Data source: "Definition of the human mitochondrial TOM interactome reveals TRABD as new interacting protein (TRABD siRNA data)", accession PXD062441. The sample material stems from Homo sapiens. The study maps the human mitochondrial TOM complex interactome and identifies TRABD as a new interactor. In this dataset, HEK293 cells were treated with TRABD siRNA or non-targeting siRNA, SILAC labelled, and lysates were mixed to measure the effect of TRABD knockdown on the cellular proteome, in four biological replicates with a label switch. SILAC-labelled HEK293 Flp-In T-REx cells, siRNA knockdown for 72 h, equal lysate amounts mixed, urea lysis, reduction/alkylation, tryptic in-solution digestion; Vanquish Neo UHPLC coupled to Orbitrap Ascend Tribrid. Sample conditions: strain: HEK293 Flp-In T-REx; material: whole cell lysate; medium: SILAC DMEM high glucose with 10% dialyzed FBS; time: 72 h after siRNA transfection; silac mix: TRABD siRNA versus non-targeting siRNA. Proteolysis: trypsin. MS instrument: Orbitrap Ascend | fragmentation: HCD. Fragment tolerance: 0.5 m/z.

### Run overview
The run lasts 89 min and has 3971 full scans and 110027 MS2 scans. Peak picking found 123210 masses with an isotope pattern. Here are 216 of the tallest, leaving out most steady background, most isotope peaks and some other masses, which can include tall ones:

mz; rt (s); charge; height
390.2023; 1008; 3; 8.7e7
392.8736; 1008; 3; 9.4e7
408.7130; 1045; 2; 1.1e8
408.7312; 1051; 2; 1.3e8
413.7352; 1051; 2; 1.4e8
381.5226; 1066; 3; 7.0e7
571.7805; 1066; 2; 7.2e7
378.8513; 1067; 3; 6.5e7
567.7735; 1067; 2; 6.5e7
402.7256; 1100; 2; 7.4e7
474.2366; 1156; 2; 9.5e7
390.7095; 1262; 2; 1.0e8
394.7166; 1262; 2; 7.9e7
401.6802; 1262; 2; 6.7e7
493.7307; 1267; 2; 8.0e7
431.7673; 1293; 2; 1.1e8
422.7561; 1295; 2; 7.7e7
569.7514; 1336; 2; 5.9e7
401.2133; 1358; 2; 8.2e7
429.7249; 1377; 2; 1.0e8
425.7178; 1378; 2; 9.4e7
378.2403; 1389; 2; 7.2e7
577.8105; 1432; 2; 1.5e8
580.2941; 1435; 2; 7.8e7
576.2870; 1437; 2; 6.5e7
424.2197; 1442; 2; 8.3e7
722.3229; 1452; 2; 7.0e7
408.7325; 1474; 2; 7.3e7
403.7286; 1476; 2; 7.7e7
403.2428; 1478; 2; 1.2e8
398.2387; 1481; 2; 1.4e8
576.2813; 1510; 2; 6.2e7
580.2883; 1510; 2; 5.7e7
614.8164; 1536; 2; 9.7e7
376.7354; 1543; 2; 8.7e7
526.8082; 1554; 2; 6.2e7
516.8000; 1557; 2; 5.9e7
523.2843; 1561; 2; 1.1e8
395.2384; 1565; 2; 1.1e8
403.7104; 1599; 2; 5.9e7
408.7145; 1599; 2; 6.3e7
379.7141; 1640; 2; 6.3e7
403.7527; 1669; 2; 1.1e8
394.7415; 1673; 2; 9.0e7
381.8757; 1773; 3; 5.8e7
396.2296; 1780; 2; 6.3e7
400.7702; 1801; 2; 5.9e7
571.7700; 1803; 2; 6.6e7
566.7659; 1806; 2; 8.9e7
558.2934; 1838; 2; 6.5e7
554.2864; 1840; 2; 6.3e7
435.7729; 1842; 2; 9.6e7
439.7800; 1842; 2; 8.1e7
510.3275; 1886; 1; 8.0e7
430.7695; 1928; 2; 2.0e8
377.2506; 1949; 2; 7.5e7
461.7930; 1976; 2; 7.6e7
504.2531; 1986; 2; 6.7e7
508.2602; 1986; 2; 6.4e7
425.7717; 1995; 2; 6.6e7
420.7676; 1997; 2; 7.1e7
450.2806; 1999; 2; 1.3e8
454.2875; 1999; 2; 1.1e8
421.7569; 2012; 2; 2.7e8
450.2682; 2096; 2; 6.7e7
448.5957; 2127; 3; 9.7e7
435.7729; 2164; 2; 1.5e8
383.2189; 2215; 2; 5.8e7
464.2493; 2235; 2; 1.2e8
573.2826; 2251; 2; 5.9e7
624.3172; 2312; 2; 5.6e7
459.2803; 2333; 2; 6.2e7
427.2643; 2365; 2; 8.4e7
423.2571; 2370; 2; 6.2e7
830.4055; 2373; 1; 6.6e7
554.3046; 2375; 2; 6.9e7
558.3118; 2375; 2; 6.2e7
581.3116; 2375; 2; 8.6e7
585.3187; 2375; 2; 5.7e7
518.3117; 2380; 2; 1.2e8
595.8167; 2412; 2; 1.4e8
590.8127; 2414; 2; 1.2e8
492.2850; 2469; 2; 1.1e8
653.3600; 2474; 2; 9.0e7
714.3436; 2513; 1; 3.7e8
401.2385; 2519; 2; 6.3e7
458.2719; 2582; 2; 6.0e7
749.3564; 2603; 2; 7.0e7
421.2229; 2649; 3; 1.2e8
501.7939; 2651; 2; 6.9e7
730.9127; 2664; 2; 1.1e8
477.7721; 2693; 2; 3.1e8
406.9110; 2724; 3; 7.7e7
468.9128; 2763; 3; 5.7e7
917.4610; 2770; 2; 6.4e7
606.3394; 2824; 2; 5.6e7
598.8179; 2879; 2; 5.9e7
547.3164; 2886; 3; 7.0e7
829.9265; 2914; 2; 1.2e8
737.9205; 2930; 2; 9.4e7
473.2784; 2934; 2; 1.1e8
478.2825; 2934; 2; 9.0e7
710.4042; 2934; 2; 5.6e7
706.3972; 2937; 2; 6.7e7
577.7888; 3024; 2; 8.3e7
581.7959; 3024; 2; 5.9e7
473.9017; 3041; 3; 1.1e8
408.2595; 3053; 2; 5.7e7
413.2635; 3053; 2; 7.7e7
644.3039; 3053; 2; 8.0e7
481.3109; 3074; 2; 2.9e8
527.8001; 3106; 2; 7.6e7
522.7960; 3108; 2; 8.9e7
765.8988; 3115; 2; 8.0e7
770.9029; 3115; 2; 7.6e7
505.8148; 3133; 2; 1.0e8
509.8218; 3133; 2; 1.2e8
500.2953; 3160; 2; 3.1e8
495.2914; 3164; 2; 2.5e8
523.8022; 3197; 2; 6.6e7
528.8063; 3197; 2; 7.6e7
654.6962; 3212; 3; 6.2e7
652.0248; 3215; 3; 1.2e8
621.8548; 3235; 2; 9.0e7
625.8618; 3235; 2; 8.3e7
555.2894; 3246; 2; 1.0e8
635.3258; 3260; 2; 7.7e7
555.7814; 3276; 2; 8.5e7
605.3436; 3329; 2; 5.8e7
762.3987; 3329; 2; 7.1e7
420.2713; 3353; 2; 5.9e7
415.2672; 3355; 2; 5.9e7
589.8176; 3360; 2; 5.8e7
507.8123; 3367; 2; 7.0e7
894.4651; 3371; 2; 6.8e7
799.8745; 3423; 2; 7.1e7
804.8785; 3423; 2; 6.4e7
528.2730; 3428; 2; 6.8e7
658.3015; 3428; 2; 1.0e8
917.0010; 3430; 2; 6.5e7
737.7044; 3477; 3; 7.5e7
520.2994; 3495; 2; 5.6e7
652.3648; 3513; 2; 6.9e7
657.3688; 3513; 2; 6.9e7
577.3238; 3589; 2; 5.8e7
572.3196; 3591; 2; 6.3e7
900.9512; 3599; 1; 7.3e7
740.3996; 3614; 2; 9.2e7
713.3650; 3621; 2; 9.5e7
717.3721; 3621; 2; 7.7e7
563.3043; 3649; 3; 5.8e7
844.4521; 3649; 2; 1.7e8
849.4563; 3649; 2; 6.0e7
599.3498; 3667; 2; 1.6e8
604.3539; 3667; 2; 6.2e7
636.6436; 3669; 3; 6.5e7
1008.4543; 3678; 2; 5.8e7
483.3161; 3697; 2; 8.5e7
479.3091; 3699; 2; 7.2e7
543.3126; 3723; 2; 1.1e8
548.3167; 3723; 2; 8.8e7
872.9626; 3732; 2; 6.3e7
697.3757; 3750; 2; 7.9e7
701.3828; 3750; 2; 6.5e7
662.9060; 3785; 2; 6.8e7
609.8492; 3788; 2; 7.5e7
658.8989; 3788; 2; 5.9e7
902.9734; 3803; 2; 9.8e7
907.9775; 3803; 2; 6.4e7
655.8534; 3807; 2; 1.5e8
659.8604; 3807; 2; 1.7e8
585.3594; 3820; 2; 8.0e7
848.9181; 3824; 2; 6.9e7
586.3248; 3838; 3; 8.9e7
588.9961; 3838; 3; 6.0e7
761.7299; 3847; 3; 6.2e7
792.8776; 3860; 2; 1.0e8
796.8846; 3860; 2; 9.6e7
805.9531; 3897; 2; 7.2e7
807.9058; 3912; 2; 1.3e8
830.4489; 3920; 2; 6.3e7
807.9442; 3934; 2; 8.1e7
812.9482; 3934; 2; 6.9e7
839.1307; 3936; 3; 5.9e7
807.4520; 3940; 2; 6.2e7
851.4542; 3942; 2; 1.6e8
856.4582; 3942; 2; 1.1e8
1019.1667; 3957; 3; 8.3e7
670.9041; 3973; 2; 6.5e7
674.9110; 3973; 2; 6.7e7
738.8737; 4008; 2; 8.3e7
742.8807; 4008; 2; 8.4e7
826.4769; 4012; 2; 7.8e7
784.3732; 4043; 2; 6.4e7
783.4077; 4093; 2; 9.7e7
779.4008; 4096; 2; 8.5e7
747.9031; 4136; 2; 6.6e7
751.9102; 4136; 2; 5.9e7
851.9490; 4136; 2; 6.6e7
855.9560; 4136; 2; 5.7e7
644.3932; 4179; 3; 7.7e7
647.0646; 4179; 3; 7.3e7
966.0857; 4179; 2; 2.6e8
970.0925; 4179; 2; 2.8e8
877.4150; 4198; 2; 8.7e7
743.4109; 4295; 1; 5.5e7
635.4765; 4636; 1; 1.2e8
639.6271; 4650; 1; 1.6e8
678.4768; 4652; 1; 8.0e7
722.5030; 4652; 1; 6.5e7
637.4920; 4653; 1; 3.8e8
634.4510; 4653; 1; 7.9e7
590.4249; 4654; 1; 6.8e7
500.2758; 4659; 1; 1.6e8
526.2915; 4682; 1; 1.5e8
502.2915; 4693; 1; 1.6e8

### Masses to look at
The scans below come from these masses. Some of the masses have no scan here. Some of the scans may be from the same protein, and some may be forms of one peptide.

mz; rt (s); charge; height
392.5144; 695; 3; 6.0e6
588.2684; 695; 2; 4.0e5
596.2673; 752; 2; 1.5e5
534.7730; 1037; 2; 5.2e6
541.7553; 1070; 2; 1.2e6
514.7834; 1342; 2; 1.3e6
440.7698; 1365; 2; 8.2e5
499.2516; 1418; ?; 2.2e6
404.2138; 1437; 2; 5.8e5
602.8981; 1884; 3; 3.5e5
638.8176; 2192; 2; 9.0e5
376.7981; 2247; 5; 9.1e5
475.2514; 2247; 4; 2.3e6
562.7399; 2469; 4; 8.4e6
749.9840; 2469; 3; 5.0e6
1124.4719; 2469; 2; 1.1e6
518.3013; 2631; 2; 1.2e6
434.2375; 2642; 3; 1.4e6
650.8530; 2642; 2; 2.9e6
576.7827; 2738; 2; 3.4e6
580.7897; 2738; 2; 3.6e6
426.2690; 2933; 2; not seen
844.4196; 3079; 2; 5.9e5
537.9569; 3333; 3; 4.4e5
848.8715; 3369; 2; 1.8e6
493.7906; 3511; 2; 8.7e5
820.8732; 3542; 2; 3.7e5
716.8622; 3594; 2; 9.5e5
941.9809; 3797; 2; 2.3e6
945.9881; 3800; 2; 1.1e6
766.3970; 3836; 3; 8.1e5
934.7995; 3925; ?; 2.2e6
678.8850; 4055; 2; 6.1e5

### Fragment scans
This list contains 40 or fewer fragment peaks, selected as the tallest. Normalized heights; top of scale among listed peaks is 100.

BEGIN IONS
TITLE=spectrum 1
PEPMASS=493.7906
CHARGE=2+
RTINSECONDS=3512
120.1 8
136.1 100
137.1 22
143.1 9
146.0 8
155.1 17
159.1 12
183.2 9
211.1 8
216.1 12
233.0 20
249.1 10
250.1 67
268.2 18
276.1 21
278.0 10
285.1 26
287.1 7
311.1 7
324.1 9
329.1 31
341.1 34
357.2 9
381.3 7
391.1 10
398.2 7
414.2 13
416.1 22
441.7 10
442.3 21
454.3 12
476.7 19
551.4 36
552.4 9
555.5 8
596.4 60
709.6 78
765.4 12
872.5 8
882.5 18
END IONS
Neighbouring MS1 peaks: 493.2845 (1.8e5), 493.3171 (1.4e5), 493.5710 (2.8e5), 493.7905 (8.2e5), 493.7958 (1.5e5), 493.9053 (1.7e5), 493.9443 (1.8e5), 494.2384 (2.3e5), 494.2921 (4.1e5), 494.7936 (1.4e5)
First choice: NYLTNLLK[+8.0142]
ID confidence: near certain, 99%
Fragment assignments:
155.1 y1 +K[+8.0142]
268.2 y2 +L
381.3 y3 +L
596.4 y5 +TN
709.6 y6 +L
872.5 y7 +Y
278.0 b2 +NY
391.1 b3 +L
250.1 a2
136.1 immonium Y

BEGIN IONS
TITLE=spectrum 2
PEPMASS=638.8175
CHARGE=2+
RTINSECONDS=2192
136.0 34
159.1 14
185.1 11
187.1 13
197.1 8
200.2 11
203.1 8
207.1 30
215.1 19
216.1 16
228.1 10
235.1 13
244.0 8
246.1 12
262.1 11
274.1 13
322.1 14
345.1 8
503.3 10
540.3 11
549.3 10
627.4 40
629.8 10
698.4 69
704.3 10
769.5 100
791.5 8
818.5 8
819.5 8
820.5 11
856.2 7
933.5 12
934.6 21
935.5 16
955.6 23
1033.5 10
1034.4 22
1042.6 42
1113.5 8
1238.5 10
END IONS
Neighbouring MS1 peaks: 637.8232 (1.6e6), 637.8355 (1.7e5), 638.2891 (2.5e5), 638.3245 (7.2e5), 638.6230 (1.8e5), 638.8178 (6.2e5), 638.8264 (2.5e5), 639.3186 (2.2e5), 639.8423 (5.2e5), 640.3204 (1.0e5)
First choice: YASWAASQINR[+10.0083]
ID confidence: near certain, 99%
Fragment assignments:
185.1 y1 +R[+10.0083]
540.3 y4 +QIN
627.4 y5 +S
698.4 y6 +A
769.5 y7 +A
955.6 y8 +W
1042.6 y9 +S
1113.5 y10 +A
235.1 b2 +YA
322.1 b3 +S
207.1 a2
629.8 p-H2O++
159.1 immonium W

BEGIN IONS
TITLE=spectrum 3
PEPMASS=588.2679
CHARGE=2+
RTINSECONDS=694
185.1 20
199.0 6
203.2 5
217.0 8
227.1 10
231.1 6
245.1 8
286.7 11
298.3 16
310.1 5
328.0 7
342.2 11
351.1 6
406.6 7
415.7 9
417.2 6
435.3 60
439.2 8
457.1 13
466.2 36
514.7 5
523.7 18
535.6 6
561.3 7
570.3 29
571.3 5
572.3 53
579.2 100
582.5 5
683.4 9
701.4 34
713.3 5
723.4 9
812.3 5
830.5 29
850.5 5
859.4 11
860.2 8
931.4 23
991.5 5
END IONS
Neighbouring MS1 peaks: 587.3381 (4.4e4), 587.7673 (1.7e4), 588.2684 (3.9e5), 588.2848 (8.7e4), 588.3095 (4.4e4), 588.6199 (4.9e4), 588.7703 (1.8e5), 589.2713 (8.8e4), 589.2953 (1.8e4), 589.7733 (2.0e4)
First choice: EDTEEHHLR[+10.0083]
ID confidence: near certain, 99%
Fragment assignments:
185.1 y1 +R[+10.0083]
298.3 y2 +L
435.3 y3 +H
572.3 y4 +H
286.7 y4++
701.4 y5 +E
351.1 y5++
830.5 y6 +E
415.7 y6++
931.4 y7 +T
466.2 y7++
523.7 y8++ +D
245.1 b2 +ED
991.5 b8
683.4 y5-H2O
342.2 y5-H2O++
812.3 y6-H2O
227.1 b2-H2O
328.0 b3-H2O
457.1 b4-H2O
723.4 b6-H2O
217.0 a2
713.3 a6
579.2 p-H2O++

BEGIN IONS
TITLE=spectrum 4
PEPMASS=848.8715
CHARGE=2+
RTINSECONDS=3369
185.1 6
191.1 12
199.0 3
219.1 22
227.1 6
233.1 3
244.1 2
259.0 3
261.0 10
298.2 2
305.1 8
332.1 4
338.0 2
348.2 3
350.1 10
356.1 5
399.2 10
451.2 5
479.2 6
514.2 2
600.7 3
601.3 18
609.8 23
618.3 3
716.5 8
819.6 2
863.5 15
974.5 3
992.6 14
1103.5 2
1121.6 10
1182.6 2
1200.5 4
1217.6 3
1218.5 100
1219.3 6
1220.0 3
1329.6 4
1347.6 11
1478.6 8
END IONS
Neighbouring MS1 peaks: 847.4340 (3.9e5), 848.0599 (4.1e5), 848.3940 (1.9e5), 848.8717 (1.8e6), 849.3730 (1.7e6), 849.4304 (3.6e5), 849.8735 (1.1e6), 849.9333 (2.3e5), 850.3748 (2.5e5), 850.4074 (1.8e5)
First choice: FAMEPEEFDSDTLR[+10.0083]
ID confidence: near certain, 99%
Fragment assignments:
185.1 y1 +R[+10.0083]
298.2 y2 +L
399.2 y3 +T
514.2 y4 +D
601.3 y5 +S
716.5 y6 +D
863.5 y7 +F
992.6 y8 +E
1121.6 y9 +E
1218.5 y10 +P
609.8 y10++
1347.6 y11 +E
1478.6 y12 +M
219.1 b2 +FA
350.1 b3 +M
479.2 b4 +E
974.5 y8-H2O
1103.5 y9-H2O
1200.5 y10-H2O
1329.6 y11-H2O
332.1 b3-H2O
191.1 a2
451.2 a4

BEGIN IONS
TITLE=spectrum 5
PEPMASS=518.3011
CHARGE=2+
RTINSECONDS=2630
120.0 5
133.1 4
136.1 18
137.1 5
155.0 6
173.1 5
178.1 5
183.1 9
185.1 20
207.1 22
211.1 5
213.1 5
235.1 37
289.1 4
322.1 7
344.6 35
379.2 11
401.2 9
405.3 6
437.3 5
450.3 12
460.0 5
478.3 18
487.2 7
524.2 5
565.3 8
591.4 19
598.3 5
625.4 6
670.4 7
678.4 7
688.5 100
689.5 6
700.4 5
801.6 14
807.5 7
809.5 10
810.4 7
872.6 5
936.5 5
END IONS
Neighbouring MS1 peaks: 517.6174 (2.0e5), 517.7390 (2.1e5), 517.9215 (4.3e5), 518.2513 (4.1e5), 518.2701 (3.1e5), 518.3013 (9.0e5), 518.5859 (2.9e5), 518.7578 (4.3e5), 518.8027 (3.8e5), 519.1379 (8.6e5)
First choice: YALPLVGHR[+10.0083]
ID confidence: near certain, 99%
Fragment assignments:
185.1 y1 +R[+10.0083]
322.1 y2 +H
379.2 y3 +G
478.3 y4 +V
591.4 y5 +L
688.5 y6 +P
344.6 y6++
801.6 y7 +L
401.2 y7++
872.6 y8 +A
235.1 b2 +YA
670.4 y6-H2O
207.1 a2
689.5 y6 13C

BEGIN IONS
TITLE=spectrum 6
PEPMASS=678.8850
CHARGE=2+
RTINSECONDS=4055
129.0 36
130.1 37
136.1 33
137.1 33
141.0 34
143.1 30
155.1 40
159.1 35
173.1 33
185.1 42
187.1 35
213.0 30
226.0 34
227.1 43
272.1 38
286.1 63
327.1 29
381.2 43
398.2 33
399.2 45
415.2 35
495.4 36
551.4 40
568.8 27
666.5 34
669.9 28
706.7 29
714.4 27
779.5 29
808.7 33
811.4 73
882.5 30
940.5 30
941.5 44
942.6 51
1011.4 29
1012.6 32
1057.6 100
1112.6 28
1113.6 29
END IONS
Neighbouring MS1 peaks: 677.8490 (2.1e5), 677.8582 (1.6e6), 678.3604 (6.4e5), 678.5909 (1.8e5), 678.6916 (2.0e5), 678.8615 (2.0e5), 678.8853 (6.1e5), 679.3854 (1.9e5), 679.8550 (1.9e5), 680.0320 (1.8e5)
First choice: LWDYIDGILIK[+8.0142]
ID confidence: near certain, 99%
Fragment assignments:
155.1 y1 +K[+8.0142]
381.2 y3 +LI
551.4 y5 +GI
666.5 y6 +D
779.5 y7 +I
942.6 y8 +Y
1057.6 y9 +D
415.2 b3 +LWD
272.1 a2
669.9 p-H2O++
136.1 immonium Y
159.1 immonium W

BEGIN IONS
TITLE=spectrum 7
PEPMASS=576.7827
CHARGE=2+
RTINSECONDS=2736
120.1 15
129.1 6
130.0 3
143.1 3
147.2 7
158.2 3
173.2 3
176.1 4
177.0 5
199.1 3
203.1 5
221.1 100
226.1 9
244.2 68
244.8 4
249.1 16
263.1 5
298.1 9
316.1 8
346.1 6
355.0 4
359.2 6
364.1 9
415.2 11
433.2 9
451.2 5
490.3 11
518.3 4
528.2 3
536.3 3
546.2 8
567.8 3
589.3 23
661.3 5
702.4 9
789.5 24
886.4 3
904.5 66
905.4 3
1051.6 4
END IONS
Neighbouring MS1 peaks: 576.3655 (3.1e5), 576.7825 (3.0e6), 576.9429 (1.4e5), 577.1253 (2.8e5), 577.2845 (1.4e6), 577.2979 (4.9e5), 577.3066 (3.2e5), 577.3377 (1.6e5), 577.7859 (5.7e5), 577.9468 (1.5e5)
First choice: TFDSIVMDPK
ID confidence: near certain, 99%
Fragment assignments:
147.2 y1 +K
244.2 y2 +P
359.2 y3 +D
490.3 y4 +M
589.3 y5 +V
702.4 y6 +I
789.5 y7 +S
904.5 y8 +D
1051.6 y9 +F
249.1 b2 +TF
364.1 b3 +D
451.2 b4 +S
129.1 y1-H2O
226.1 y2-H2O
886.4 y8-H2O
346.1 b3-H2O
433.2 b4-H2O
546.2 b5-H2O
221.1 a2
536.3 a5
567.8 p-H2O++
120.1 immonium F
905.4 y8 13C

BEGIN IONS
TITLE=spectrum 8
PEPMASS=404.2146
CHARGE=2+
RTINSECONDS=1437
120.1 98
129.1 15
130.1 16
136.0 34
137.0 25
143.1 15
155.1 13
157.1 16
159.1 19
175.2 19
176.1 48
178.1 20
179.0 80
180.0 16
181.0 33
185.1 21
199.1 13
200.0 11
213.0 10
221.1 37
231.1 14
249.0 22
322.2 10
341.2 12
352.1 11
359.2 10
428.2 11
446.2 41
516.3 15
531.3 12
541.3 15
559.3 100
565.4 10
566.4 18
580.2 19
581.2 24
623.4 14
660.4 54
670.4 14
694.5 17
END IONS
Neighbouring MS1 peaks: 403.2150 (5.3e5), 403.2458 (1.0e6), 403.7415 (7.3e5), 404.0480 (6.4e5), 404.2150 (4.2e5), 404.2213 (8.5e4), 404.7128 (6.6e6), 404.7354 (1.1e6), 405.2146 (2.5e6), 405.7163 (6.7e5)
First choice: FTLSSSR[+10.0083]
ID confidence: near certain, 99%
Fragment assignments:
185.1 y1 +R[+10.0083]
359.2 y3 +SS
446.2 y4 +S
559.3 y5 +L
660.4 y6 +T
249.0 b2 +FT
623.4 b6
341.2 y3-H2O
428.2 y4-H2O
541.3 y5-H2O
231.1 b2-H2O
221.1 a2

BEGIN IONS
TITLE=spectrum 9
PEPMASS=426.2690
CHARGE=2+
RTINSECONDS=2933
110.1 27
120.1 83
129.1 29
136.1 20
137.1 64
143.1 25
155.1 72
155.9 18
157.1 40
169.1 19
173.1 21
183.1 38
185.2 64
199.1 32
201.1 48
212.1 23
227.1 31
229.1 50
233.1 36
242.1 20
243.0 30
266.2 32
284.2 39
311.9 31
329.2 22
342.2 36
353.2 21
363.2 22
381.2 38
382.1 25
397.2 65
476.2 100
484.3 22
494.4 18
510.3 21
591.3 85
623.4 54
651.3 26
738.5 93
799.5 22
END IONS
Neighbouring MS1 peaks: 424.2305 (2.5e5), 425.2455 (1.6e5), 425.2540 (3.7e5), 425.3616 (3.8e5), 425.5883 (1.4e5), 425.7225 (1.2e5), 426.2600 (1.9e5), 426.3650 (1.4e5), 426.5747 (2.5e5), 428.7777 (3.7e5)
First choice: IDILIEK[+8.0142]
ID confidence: very likely, 85%
Also possible: LDLLLEK[+8.0142], long shot, 15%
Leucine and isoleucine cannot be told apart here.
Fragment assignments for the leading candidate:
155.1 y1 +K[+8.0142]
284.2 y2 +E
397.2 y3 +I
510.3 y4 +L
623.4 y5 +I
738.5 y6 +D
229.1 b2 +ID
342.2 b3 +I
137.1 y1-H2O
212.1 b2-NH3
201.1 a2

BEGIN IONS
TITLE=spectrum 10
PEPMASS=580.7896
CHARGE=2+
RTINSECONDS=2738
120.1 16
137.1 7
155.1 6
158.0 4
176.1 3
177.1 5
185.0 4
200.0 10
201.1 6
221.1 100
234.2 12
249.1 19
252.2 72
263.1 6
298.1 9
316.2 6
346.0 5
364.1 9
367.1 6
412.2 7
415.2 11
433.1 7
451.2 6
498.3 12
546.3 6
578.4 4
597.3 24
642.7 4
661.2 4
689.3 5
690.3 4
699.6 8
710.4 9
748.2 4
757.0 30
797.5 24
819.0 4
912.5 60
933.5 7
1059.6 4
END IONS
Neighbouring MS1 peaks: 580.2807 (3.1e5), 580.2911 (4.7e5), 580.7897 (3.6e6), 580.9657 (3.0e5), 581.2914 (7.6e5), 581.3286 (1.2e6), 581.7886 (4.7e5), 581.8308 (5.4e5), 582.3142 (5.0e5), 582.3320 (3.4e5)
Relative to scan 7, this peptide measures about 8.01 Da heavier. Shared peaks include scan 7's b2, b3 and b4. Moved by the same mass: that scan's y1 to 155.1, y2 to 252.2, y3 to 367.1, y4 to 498.3, y5 to 597.3.
First choice: TFDSIVMDPK[+8.0142]
ID confidence: near certain, 99%
Fragment assignments:
155.1 y1 +K[+8.0142]
252.2 y2 +P
367.1 y3 +D
498.3 y4 +M
597.3 y5 +V
710.4 y6 +I
797.5 y7 +S
912.5 y8 +D
1059.6 y9 +F
249.1 b2 +TF
364.1 b3 +D
451.2 b4 +S
137.1 y1-H2O
234.2 y2-H2O
346.0 b3-H2O
433.1 b4-H2O
546.3 b5-H2O
221.1 a2
120.1 immonium F

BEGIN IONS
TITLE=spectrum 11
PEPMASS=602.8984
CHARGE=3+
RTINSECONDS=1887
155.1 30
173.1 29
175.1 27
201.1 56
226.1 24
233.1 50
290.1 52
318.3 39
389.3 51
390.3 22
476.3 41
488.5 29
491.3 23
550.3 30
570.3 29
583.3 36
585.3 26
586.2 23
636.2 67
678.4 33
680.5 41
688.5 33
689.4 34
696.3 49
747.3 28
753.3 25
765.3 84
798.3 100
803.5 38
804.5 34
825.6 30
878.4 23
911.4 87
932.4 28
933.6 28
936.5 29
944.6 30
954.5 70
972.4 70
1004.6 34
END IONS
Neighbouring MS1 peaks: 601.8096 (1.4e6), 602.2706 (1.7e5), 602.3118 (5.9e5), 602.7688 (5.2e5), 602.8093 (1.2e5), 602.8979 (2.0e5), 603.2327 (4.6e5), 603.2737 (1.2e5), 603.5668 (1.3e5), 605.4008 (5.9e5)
First choice: [+57.0215]-EC[+57.0215]C[+57.0215]HGDLLEC[+57.0215]ADDR
ID confidence: long shot, 25%
Also possible: EC[+57.0215]C[+57.0215]H[+57.0215]GDLLEC[+57.0215]ADDR, long shot, 10%; another sequence or form, likely, 65%
The doubt is over which residue is modified.
Fragment assignments for the leading candidate:
175.1 y1 +R
290.1 y2 +D
476.3 y4 +AD
636.2 y5 +C[+57.0215]
765.3 y6 +E
878.4 y7 +L
747.3 y6-H2O

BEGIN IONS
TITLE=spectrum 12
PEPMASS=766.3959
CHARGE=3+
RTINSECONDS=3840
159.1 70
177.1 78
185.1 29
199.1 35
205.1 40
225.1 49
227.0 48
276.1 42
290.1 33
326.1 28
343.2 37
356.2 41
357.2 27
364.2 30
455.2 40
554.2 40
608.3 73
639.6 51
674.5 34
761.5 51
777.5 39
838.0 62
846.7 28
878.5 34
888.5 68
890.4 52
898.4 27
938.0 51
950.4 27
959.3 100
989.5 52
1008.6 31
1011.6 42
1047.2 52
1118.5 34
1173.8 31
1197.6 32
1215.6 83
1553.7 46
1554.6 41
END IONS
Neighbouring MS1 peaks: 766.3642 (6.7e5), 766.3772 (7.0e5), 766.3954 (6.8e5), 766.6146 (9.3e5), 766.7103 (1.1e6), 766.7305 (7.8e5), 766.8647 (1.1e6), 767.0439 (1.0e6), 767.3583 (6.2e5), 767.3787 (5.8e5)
First choice: GFAFVTFDDHDSVDK[+8.0142]IVIQK[+8.0142]
ID confidence: very likely, 85%
Also possible: another sequence or form, long shot, 15%
Fragment assignments:
608.3 y5
838.0 y14++
888.5 y15++ +T
938.0 y16++ +V
1011.6 y17++ +F
1047.2 y18++ +A
205.1 b2 +GF
276.1 b3 +A
1553.7 b14
777.5 b14++
177.1 a2
1554.6 b14 13C

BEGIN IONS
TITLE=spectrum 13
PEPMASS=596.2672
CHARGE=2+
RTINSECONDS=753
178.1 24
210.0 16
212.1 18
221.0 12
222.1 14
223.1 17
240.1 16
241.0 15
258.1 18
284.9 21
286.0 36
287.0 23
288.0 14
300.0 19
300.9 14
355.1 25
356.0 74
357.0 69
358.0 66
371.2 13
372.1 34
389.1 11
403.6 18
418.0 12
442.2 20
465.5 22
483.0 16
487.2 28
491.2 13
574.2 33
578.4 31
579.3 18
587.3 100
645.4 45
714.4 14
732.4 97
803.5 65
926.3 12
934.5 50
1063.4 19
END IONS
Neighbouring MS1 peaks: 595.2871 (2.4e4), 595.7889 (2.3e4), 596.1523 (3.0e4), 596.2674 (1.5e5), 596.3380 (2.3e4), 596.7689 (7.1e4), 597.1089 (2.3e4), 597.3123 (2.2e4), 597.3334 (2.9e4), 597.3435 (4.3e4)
First choice: QEMASASSSQR[+10.0083]
ID confidence: near certain, 99%
Fragment assignments:
487.2 y4
574.2 y5 +S
645.4 y6 +A
732.4 y7 +S
803.5 y8 +A
934.5 y9 +M
1063.4 y10 +E
258.1 b2 +QE
389.1 b3 +M
714.4 y7-H2O
240.1 b2-H2O
371.2 b3-H2O
372.1 b3-NH3
442.2 b4-H2O
587.3 p-H2O++

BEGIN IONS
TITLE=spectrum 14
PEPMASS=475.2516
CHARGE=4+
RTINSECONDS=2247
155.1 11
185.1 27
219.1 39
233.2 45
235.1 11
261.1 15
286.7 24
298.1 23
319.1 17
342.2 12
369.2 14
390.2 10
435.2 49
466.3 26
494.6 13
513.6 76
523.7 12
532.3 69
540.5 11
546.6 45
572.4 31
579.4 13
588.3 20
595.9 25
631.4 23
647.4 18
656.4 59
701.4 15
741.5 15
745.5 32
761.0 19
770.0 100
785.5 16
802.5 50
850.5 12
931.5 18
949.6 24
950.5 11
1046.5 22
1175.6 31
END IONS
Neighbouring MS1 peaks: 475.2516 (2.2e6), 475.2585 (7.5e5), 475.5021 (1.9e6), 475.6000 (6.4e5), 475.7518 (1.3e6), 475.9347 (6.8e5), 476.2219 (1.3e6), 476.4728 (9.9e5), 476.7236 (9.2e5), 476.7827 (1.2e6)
First choice: IFVGGIK[+8.0142]EDTEEHHLR[+10.0083]
ID confidence: toss-up, 50%
Also possible: LFVGGIK[+8.0142]EDTEEHHLR[+10.0083], toss-up, 50%
Leucine and isoleucine cannot be told apart here.
Fragment assignments for the leading candidate:
185.1 y1 +R[+10.0083]
298.1 y2 +L
435.2 y3 +H
572.4 y4 +H
286.7 y4++
701.4 y5 +E
931.5 y7 +TE
466.3 y7++
1046.5 y8 +D
523.7 y8++
1175.6 y9 +E
588.3 y9++
656.4 y10++ +K[+8.0142]
741.5 y12++ +GI
494.6 y12+++
770.0 y13++ +G
513.6 y13+++
546.6 y14+++ +V
595.9 y15+++ +F
261.1 b2 +IF
579.4 y9-H2O++
647.4 y10-H2O++
761.0 y13-H2O++
342.2 b3-H2O
233.2 a2

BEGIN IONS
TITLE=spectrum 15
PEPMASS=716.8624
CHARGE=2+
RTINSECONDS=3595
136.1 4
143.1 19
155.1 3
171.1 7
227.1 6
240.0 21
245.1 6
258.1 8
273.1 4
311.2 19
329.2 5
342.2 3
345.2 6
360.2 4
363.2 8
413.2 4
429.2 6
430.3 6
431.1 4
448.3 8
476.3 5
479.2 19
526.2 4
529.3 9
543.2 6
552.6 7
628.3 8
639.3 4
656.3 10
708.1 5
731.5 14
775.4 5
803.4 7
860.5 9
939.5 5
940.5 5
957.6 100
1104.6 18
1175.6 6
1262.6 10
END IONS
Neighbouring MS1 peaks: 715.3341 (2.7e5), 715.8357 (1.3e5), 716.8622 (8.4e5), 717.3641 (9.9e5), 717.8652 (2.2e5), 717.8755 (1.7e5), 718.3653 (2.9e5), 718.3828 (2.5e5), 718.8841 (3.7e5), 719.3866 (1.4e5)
First choice: GISAFPESDNLFK[+8.0142]
ID confidence: near certain, 99%
Fragment assignments:
155.1 y1 +K[+8.0142]
529.3 y4 +NLF
731.5 y6 +SD
860.5 y7 +E
957.6 y8 +P
479.2 y8++
1104.6 y9 +F
1175.6 y10 +A
1262.6 y11 +S
171.1 b2 +GI
258.1 b3 +S
329.2 b4 +A
476.3 b5 +F
939.5 y8-H2O
940.5 y8-NH3
240.0 b3-H2O
311.2 b4-H2O
143.1 a2
448.3 a5

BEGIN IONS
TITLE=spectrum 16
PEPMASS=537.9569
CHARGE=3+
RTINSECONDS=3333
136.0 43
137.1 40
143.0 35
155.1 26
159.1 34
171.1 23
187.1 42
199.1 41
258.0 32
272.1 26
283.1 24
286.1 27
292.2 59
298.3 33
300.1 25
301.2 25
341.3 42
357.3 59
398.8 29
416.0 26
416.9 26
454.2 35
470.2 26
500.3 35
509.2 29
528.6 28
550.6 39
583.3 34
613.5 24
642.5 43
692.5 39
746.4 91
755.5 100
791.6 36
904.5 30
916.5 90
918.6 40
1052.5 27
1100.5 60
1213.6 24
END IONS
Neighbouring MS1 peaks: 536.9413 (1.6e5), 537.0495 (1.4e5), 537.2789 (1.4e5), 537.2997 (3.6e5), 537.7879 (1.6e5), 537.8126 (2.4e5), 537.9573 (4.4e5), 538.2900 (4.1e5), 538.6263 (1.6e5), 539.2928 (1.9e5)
First choice: VWILTDDSDIYK[+8.0142]K[+8.0142]
ID confidence: near certain, 99%
Fragment assignments:
155.1 y1 +K[+8.0142]
454.2 y3 +YK[+8.0142]
500.3 y8++
1100.5 y9 +T
550.6 y9++
1213.6 y10 +L
286.1 b2 +VW
613.5 b5 +ILT
258.0 a2
136.0 immonium Y
159.1 immonium W

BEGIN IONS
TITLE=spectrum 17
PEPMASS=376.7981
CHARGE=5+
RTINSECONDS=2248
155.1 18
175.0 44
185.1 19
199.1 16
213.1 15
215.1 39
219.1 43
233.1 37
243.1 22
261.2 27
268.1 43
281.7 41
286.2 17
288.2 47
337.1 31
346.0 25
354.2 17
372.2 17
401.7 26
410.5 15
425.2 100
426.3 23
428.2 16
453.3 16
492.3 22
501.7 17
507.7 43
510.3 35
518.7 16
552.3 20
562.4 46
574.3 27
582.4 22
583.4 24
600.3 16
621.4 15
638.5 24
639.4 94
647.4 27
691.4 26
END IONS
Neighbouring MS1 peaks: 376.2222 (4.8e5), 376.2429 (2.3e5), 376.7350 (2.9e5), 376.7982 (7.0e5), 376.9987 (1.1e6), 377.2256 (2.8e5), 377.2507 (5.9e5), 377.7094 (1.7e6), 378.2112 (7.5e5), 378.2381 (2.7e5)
First choice: IFVGGIKEDTEEHHLR
ID confidence: toss-up, 50%
Also possible: LFVGGIKEDTEEHHLR, toss-up, 50%
Leucine and isoleucine cannot be told apart here.
Fragment assignments for the leading candidate:
175.0 y1 +R
288.2 y2 +L
425.2 y3 +H
562.4 y4 +H
281.7 y4++
691.4 y5 +E
518.7 y8++ +DTE
583.4 y9++ +E
647.4 y10++ +K
507.7 y13+++ +GGI
261.2 b2 +IF
233.1 a2
426.3 y3 13C

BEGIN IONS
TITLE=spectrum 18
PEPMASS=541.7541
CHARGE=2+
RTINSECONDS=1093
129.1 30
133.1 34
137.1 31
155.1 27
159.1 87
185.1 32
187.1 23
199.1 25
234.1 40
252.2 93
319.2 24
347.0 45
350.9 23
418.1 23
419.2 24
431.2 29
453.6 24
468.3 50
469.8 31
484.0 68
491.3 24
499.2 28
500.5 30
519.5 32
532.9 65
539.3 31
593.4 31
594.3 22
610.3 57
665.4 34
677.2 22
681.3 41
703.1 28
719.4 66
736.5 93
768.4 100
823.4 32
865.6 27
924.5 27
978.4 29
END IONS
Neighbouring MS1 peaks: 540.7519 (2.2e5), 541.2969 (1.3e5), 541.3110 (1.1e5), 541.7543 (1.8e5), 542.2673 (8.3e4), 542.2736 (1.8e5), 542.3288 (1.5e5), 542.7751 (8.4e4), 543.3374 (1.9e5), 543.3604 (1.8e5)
First choice: C[+57.0215]GEAALNDPK[+8.0142]
ID confidence: near certain, 99%
Fragment assignments:
155.1 y1 +K[+8.0142]
252.2 y2 +P
665.4 y6
736.5 y7 +A
865.6 y8 +E
347.0 b3 +C[+57.0215]GE
418.1 b4 +A
137.1 y1-H2O
234.1 y2-H2O
133.1 a1
319.2 a3
532.9 p-H2O++

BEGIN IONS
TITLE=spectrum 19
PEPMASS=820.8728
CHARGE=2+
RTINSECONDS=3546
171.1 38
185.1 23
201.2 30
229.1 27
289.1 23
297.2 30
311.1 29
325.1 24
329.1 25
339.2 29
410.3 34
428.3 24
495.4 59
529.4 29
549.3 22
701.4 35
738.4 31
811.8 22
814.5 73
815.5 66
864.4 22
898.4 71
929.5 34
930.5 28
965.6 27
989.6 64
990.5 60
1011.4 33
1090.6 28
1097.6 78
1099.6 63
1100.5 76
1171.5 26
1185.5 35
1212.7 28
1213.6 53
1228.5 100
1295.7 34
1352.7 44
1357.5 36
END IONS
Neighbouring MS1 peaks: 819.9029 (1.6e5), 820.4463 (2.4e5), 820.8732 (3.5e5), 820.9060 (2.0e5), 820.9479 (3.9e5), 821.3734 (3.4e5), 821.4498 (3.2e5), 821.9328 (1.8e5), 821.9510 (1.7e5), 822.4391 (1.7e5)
First choice: IGLEGC[+57.0215]LC[+57.0215]QDFYR[+10.0083]
ID confidence: near certain, 99%
Fragment assignments:
185.1 y1 +R[+10.0083]
495.4 y3 +FY
738.4 y5 +QD
898.4 y6 +C[+57.0215]
1011.4 y7 +L
1171.5 y8 +C[+57.0215]
1228.5 y9 +G
1357.5 y10 +E
171.1 b2 +IG
811.8 p-H2O++

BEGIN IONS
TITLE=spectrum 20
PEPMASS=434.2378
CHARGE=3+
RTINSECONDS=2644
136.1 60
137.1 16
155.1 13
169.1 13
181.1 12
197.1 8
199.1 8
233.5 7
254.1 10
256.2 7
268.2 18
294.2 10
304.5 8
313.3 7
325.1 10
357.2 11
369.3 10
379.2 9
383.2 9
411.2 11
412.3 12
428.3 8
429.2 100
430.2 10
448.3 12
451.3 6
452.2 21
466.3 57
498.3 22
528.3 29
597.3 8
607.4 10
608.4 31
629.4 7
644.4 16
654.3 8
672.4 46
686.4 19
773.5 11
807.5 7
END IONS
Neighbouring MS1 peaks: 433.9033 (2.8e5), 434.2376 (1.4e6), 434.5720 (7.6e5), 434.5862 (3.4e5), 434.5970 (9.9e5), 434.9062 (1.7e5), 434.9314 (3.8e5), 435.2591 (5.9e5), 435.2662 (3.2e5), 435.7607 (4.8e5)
First choice: R[+10.0083]FDVSGYPTLK[+8.0142]
ID confidence: toss-up, 50%
Also possible: R[+10.0083]FDVSGYPTIK[+8.0142], toss-up, 50%
Leucine and isoleucine cannot be told apart here.
Fragment assignments for the leading candidate:
155.1 y1 +K[+8.0142]
268.2 y2 +L
369.3 y3 +T
466.3 y4 +P
629.4 y5 +Y
686.4 y6 +G
773.5 y7 +S
429.2 b3 +R[+10.0083]FD
528.3 b4 +V
672.4 b6 +SG
448.3 y4-H2O
411.2 b3-H2O
597.3 b5-H2O
654.3 b6-H2O
136.1 immonium Y
430.2 b3 13C

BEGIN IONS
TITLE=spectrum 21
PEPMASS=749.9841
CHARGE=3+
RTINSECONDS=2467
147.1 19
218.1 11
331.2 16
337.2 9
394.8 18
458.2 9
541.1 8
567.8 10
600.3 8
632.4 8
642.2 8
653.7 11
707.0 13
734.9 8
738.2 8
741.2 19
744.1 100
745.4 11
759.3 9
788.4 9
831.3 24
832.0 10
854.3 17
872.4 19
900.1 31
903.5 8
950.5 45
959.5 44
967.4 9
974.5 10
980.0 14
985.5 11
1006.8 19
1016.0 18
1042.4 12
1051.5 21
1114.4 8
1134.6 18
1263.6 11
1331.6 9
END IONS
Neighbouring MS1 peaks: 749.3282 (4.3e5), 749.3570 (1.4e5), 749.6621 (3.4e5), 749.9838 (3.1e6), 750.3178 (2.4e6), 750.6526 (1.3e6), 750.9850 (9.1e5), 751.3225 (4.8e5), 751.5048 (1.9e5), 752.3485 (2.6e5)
First choice: EC[+57.0215]C[+57.0215]HGDLLEC[+57.0215]ADDRADLAK
ID confidence: near certain, 99%
Fragment assignments:
147.1 y1 +K
218.1 y2 +A
331.2 y3 +L
337.2 y6++ +RAD
788.4 y7 +D
394.8 y7++
903.5 y8 +D
974.5 y9 +A
1134.6 y10 +C[+57.0215]
567.8 y10++
1263.6 y11 +E
632.4 y11++
745.4 y13++ +LL
831.3 y15++ +GD
900.1 y16++ +H
600.3 y16+++
980.0 y17++ +C[+57.0215]
653.7 y17+++
707.0 y18+++ +C[+57.0215]
759.3 b6
872.4 b7 +L
985.5 b8 +L
1114.4 b9 +E
959.5 b16++
1016.0 b17++ +L
741.2 b6-H2O
854.3 b7-H2O
967.4 b8-H2O
950.5 b16-H2O++
1042.4 b18-H2O++
744.1 p-H2O+++

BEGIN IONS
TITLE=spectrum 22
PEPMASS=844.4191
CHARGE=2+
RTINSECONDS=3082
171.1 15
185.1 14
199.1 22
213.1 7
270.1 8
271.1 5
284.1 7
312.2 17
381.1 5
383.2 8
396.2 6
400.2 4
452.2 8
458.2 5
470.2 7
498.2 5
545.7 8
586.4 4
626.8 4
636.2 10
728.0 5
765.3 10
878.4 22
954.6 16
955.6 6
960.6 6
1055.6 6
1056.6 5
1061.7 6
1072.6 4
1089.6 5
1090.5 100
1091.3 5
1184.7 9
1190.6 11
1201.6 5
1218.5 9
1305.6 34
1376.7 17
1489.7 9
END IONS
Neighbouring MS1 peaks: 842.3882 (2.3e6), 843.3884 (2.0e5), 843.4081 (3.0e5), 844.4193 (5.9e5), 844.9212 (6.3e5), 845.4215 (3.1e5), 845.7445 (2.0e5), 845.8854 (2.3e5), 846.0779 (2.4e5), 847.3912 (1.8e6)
First choice: VVLASQPDLEC[+57.0215]GFSR[+10.0083]
ID confidence: near certain, 99%
Fragment assignments:
185.1 y1 +R[+10.0083]
636.2 y5
765.3 y6 +E
878.4 y7 +L
1090.5 y9 +PD
545.7 y9++
1218.5 y10 +Q
1305.6 y11 +S
1376.7 y12 +A
1489.7 y13 +L
199.1 b2 +VV
312.2 b3 +L
383.2 b4 +A
470.2 b5 +S
458.2 y4-H2O
1072.6 y9-H2O
1201.6 y10-NH3
452.2 b5-H2O
171.1 a2
284.1 a3
1184.7 a11

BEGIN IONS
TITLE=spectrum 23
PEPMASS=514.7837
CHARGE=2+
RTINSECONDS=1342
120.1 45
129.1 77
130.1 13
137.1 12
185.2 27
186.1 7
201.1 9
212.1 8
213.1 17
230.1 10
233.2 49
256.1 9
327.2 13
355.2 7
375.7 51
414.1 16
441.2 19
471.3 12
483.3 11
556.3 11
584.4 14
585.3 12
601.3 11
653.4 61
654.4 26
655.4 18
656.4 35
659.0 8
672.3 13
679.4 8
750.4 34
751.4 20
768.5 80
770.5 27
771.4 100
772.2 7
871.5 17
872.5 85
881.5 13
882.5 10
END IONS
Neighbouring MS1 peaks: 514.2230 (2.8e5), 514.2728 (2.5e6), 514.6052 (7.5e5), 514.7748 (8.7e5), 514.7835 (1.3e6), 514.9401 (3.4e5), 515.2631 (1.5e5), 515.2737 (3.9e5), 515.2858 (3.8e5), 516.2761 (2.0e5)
First choice: FINNNAVTK[+8.0142]
ID confidence: near certain, 99%
Fragment assignments:
256.1 y2 +TK[+8.0142]
355.2 y3 +V
768.5 y7
881.5 y8 +I
137.1 y1-H2O
471.3 b4-H2O
656.4 b6-H2O
233.2 a2

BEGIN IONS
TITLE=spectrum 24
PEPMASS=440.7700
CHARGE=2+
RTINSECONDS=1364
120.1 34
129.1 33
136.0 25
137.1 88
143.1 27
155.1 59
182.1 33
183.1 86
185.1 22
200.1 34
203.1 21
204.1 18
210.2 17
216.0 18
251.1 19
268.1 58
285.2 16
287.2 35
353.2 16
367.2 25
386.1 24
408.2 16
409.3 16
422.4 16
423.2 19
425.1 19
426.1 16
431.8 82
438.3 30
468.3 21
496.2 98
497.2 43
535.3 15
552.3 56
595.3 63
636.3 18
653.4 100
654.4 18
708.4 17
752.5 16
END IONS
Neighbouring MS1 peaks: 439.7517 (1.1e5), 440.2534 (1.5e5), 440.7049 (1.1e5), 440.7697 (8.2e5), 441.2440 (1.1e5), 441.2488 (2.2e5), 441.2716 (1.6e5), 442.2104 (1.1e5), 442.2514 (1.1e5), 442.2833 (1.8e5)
First choice: QVTNAVLK[+8.0142]
ID confidence: near certain, 99%
Fragment assignments:
155.1 y1 +K[+8.0142]
268.1 y2 +L
367.2 y3 +V
438.3 y4 +A
552.3 y5 +N
653.4 y6 +T
752.5 y7 +V
137.1 y1-H2O
251.1 y2-NH3
535.3 y5-NH3
636.3 y6-NH3
210.2 b2-H2O
425.1 b4-H2O
496.2 b5-H2O
708.4 b7-H2O
200.1 a2
431.8 p-H2O++
497.2 b5-H2O 13C
654.4 y6 13C

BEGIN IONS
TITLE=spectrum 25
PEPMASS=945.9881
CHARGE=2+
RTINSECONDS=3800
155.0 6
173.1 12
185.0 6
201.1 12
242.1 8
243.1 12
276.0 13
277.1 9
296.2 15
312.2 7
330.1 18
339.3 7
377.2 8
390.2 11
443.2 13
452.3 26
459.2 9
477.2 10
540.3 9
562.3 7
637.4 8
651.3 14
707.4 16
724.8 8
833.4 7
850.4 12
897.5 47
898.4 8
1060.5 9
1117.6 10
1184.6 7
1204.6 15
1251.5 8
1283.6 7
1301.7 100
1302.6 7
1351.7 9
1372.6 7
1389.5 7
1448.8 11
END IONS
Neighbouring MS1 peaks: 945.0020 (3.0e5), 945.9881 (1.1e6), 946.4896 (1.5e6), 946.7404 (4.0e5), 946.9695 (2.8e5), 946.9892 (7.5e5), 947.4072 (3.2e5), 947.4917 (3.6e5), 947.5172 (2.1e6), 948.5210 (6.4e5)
First choice: LSLEFPSGYPYNAPTVK[+8.0142]
ID confidence: near certain, 99%
Fragment assignments:
155.0 y1 +K[+8.0142]
452.3 y4 +PTV
637.4 y6 +NA
897.5 y8 +PY
1060.5 y9 +Y
1117.6 y10 +G
1204.6 y11 +S
1301.7 y12 +P
651.3 y12++
1448.8 y13 +F
724.8 y13++
201.1 b2 +LS
443.2 b4 +LE
1283.6 y12-H2O
296.2 b3-H2O
1351.7 b12-NH3
173.1 a2
562.3 a5
898.4 y8 13C
1302.6 y12 13C

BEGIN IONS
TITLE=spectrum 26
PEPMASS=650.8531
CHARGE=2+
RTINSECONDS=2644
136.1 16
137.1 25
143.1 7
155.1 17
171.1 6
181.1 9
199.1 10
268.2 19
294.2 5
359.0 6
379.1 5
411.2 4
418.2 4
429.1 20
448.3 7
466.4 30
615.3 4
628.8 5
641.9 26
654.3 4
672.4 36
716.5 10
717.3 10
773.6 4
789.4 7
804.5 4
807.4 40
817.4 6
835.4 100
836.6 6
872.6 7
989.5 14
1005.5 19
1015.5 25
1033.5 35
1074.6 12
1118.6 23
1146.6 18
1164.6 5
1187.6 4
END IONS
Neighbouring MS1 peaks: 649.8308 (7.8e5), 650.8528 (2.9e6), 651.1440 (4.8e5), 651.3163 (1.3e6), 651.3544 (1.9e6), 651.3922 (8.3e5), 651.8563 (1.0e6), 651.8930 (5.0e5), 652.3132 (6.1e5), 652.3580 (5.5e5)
First choice: R[+10.0083]FDVSGYPTLK[+8.0142]
ID confidence: toss-up, 50%
Also possible: R[+10.0083]FDVSGYPTIK[+8.0142], toss-up, 50%
Leucine and isoleucine cannot be told apart here.
Fragment assignments for the leading candidate:
155.1 y1 +K[+8.0142]
268.2 y2 +L
466.4 y4 +PT
773.6 y7 +SGY
872.6 y8 +V
429.1 b3 +R[+10.0083]FD
615.3 b5 +VS
672.4 b6 +G
835.4 b7 +Y
1033.5 b9 +PT
1146.6 b10 +L
137.1 y1-H2O
448.3 y4-H2O
411.2 b3-H2O
654.3 b6-H2O
817.4 b7-H2O
1015.5 b9-H2O
807.4 a7
1005.5 a9
1118.6 a10
641.9 p-H2O++
136.1 immonium Y
836.6 b7 13C

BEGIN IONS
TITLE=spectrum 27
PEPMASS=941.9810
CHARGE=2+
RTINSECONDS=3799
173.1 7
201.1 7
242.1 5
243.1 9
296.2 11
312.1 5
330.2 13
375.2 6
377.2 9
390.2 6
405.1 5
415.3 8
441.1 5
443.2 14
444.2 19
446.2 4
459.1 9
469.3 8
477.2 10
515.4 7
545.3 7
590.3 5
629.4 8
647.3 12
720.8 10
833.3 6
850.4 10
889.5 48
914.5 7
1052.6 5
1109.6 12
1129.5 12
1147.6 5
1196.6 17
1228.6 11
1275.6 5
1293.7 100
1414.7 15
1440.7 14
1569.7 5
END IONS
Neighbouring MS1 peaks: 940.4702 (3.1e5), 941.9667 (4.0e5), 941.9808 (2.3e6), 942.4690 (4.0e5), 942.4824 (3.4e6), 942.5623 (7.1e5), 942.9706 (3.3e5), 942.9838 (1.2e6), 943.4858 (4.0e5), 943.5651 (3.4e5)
Compared with scan 25, this peptide measures about 8.01 Da lighter. Recurring here: that scan's b2 and b4. Moved by the same mass: scan 25's y4 to 444.2, y6 to 629.4, y8 to 889.5, y9 to 1052.6, y10 to 1109.6.
First choice: LSLEFPSGYPYNAPTVK
ID confidence: near certain, 99%
Fragment assignments:
444.2 y4
515.4 y5 +A
629.4 y6 +N
889.5 y8 +PY
1052.6 y9 +Y
1109.6 y10 +G
1196.6 y11 +S
1293.7 y12 +P
647.3 y12++
1440.7 y13 +F
720.8 y13++
1569.7 y14 +E
201.1 b2 +LS
443.2 b4 +LE
590.3 b5 +F
330.2 y3-NH3
1275.6 y12-H2O
296.2 b3-H2O
173.1 a2
415.3 a4

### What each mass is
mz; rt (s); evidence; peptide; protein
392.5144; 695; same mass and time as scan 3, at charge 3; EDTEEHHLR[+10.0083]; HNRNPA1 (or a close relative)
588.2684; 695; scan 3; EDTEEHHLR[+10.0083]; HNRNPA1 (or a close relative)
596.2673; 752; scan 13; QEMASASSSQR[+10.0083]; HNRNPA1 (or a close relative)
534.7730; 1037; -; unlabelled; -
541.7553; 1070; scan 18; C[+57.0215]GEAALNDPK[+8.0142]; CUL1
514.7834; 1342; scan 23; FINNNAVTK[+8.0142]; CUL1
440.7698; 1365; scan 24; QVTNAVLK[+8.0142]; CUL1
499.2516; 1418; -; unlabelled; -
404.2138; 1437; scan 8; FTLSSSR[+10.0083]; WDR75
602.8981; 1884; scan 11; [+57.0215]-EC[+57.0215]C[+57.0215]HGDLLEC[+57.0215]ADDR (only a guess); ALB of Bos taurus, a contaminant, if the peptide is right
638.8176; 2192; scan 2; YASWAASQINR[+10.0083]; EMC2
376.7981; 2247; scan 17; IFVGGIKEDTEEHHLR (I or L uncertain); HNRNPA1 (or a close relative)
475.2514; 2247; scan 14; IFVGGIK[+8.0142]EDTEEHHLR[+10.0083] (I or L uncertain); HNRNPA1 (or a close relative)
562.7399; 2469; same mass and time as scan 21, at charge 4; EC[+57.0215]C[+57.0215]HGDLLEC[+57.0215]ADDRADLAK; ALB of Bos taurus, a contaminant
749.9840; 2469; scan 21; EC[+57.0215]C[+57.0215]HGDLLEC[+57.0215]ADDRADLAK; ALB of Bos taurus, a contaminant
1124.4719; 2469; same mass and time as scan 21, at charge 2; EC[+57.0215]C[+57.0215]HGDLLEC[+57.0215]ADDRADLAK; ALB of Bos taurus, a contaminant
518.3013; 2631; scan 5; YALPLVGHR[+10.0083]; PDIA4
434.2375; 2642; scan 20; R[+10.0083]FDVSGYPTLK[+8.0142] (I or L uncertain); PDIA4
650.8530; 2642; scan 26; R[+10.0083]FDVSGYPTLK[+8.0142] (I or L uncertain); PDIA4
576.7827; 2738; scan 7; TFDSIVMDPK; PDIA4
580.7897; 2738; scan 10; TFDSIVMDPK[+8.0142]; PDIA4
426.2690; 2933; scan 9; IDILIEK[+8.0142]; CUL1 (or a close relative)
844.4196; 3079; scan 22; VVLASQPDLEC[+57.0215]GFSR[+10.0083]; CPSF2
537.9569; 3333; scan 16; VWILTDDSDIYK[+8.0142]K[+8.0142]; WDR75
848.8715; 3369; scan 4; FAMEPEEFDSDTLR[+10.0083]; PDIA4
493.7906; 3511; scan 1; NYLTNLLK[+8.0142]; CUL1
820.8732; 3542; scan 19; IGLEGC[+57.0215]LC[+57.0215]QDFYR[+10.0083]; CPSF2
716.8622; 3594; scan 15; GISAFPESDNLFK[+8.0142]; UBE2C
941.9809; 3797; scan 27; LSLEFPSGYPYNAPTVK; UBE2C
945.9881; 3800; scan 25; LSLEFPSGYPYNAPTVK[+8.0142]; UBE2C
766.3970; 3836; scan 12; GFAFVTFDDHDSVDK[+8.0142]IVIQK[+8.0142]; HNRNPA1 (or a close relative)
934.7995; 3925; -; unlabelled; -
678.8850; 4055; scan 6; LWDYIDGILIK[+8.0142]; WDR75

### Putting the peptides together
- Scans 1, 9, 18, 23 and 24: 5 peptides of Cullin-1 (CUL1, Q13616). These scans cover residues 98-105, 178-185, 355-364, 402-410 and 753-759 of its 776 residues. 1 of the peptides could also come from a close relative.
- Scans 3, 12, 13, 14 and 17: 4 peptides of Heterogeneous nuclear ribonucleoprotein A1 (HNRNPA1, P09651). These scans cover residues 107-122, 147-166 and 184-194 of its 372 residues. Each could also come from a close relative.
- Scans 4, 5, 7, 10, 20 and 26: 4 peptides of Protein disulfide-isomerase A4 (PDIA4, P13667). These scans cover residues 131-141, 392-400, 486-499 and 534-543 of its 645 residues.
- Scans 6, 8 and 16: 3 peptides of WD repeat-containing protein 75 (WDR75, Q8IWA0). These scans cover residues 84-94, 191-197 and 472-484 of its 830 residues.
- Scans 15, 25 and 27: 2 peptides of Ubiquitin-conjugating enzyme E2 C (UBE2C, O00762). These scans cover residues 49-61 and 81-97 of its 179 residues.
- Scans 19 and 22: 2 peptides of Cleavage and polyadenylation specificity factor subunit 2 (CPSF2, Q9P2I0). These scans cover residues 325-339 and 758-770 of its 782 residues.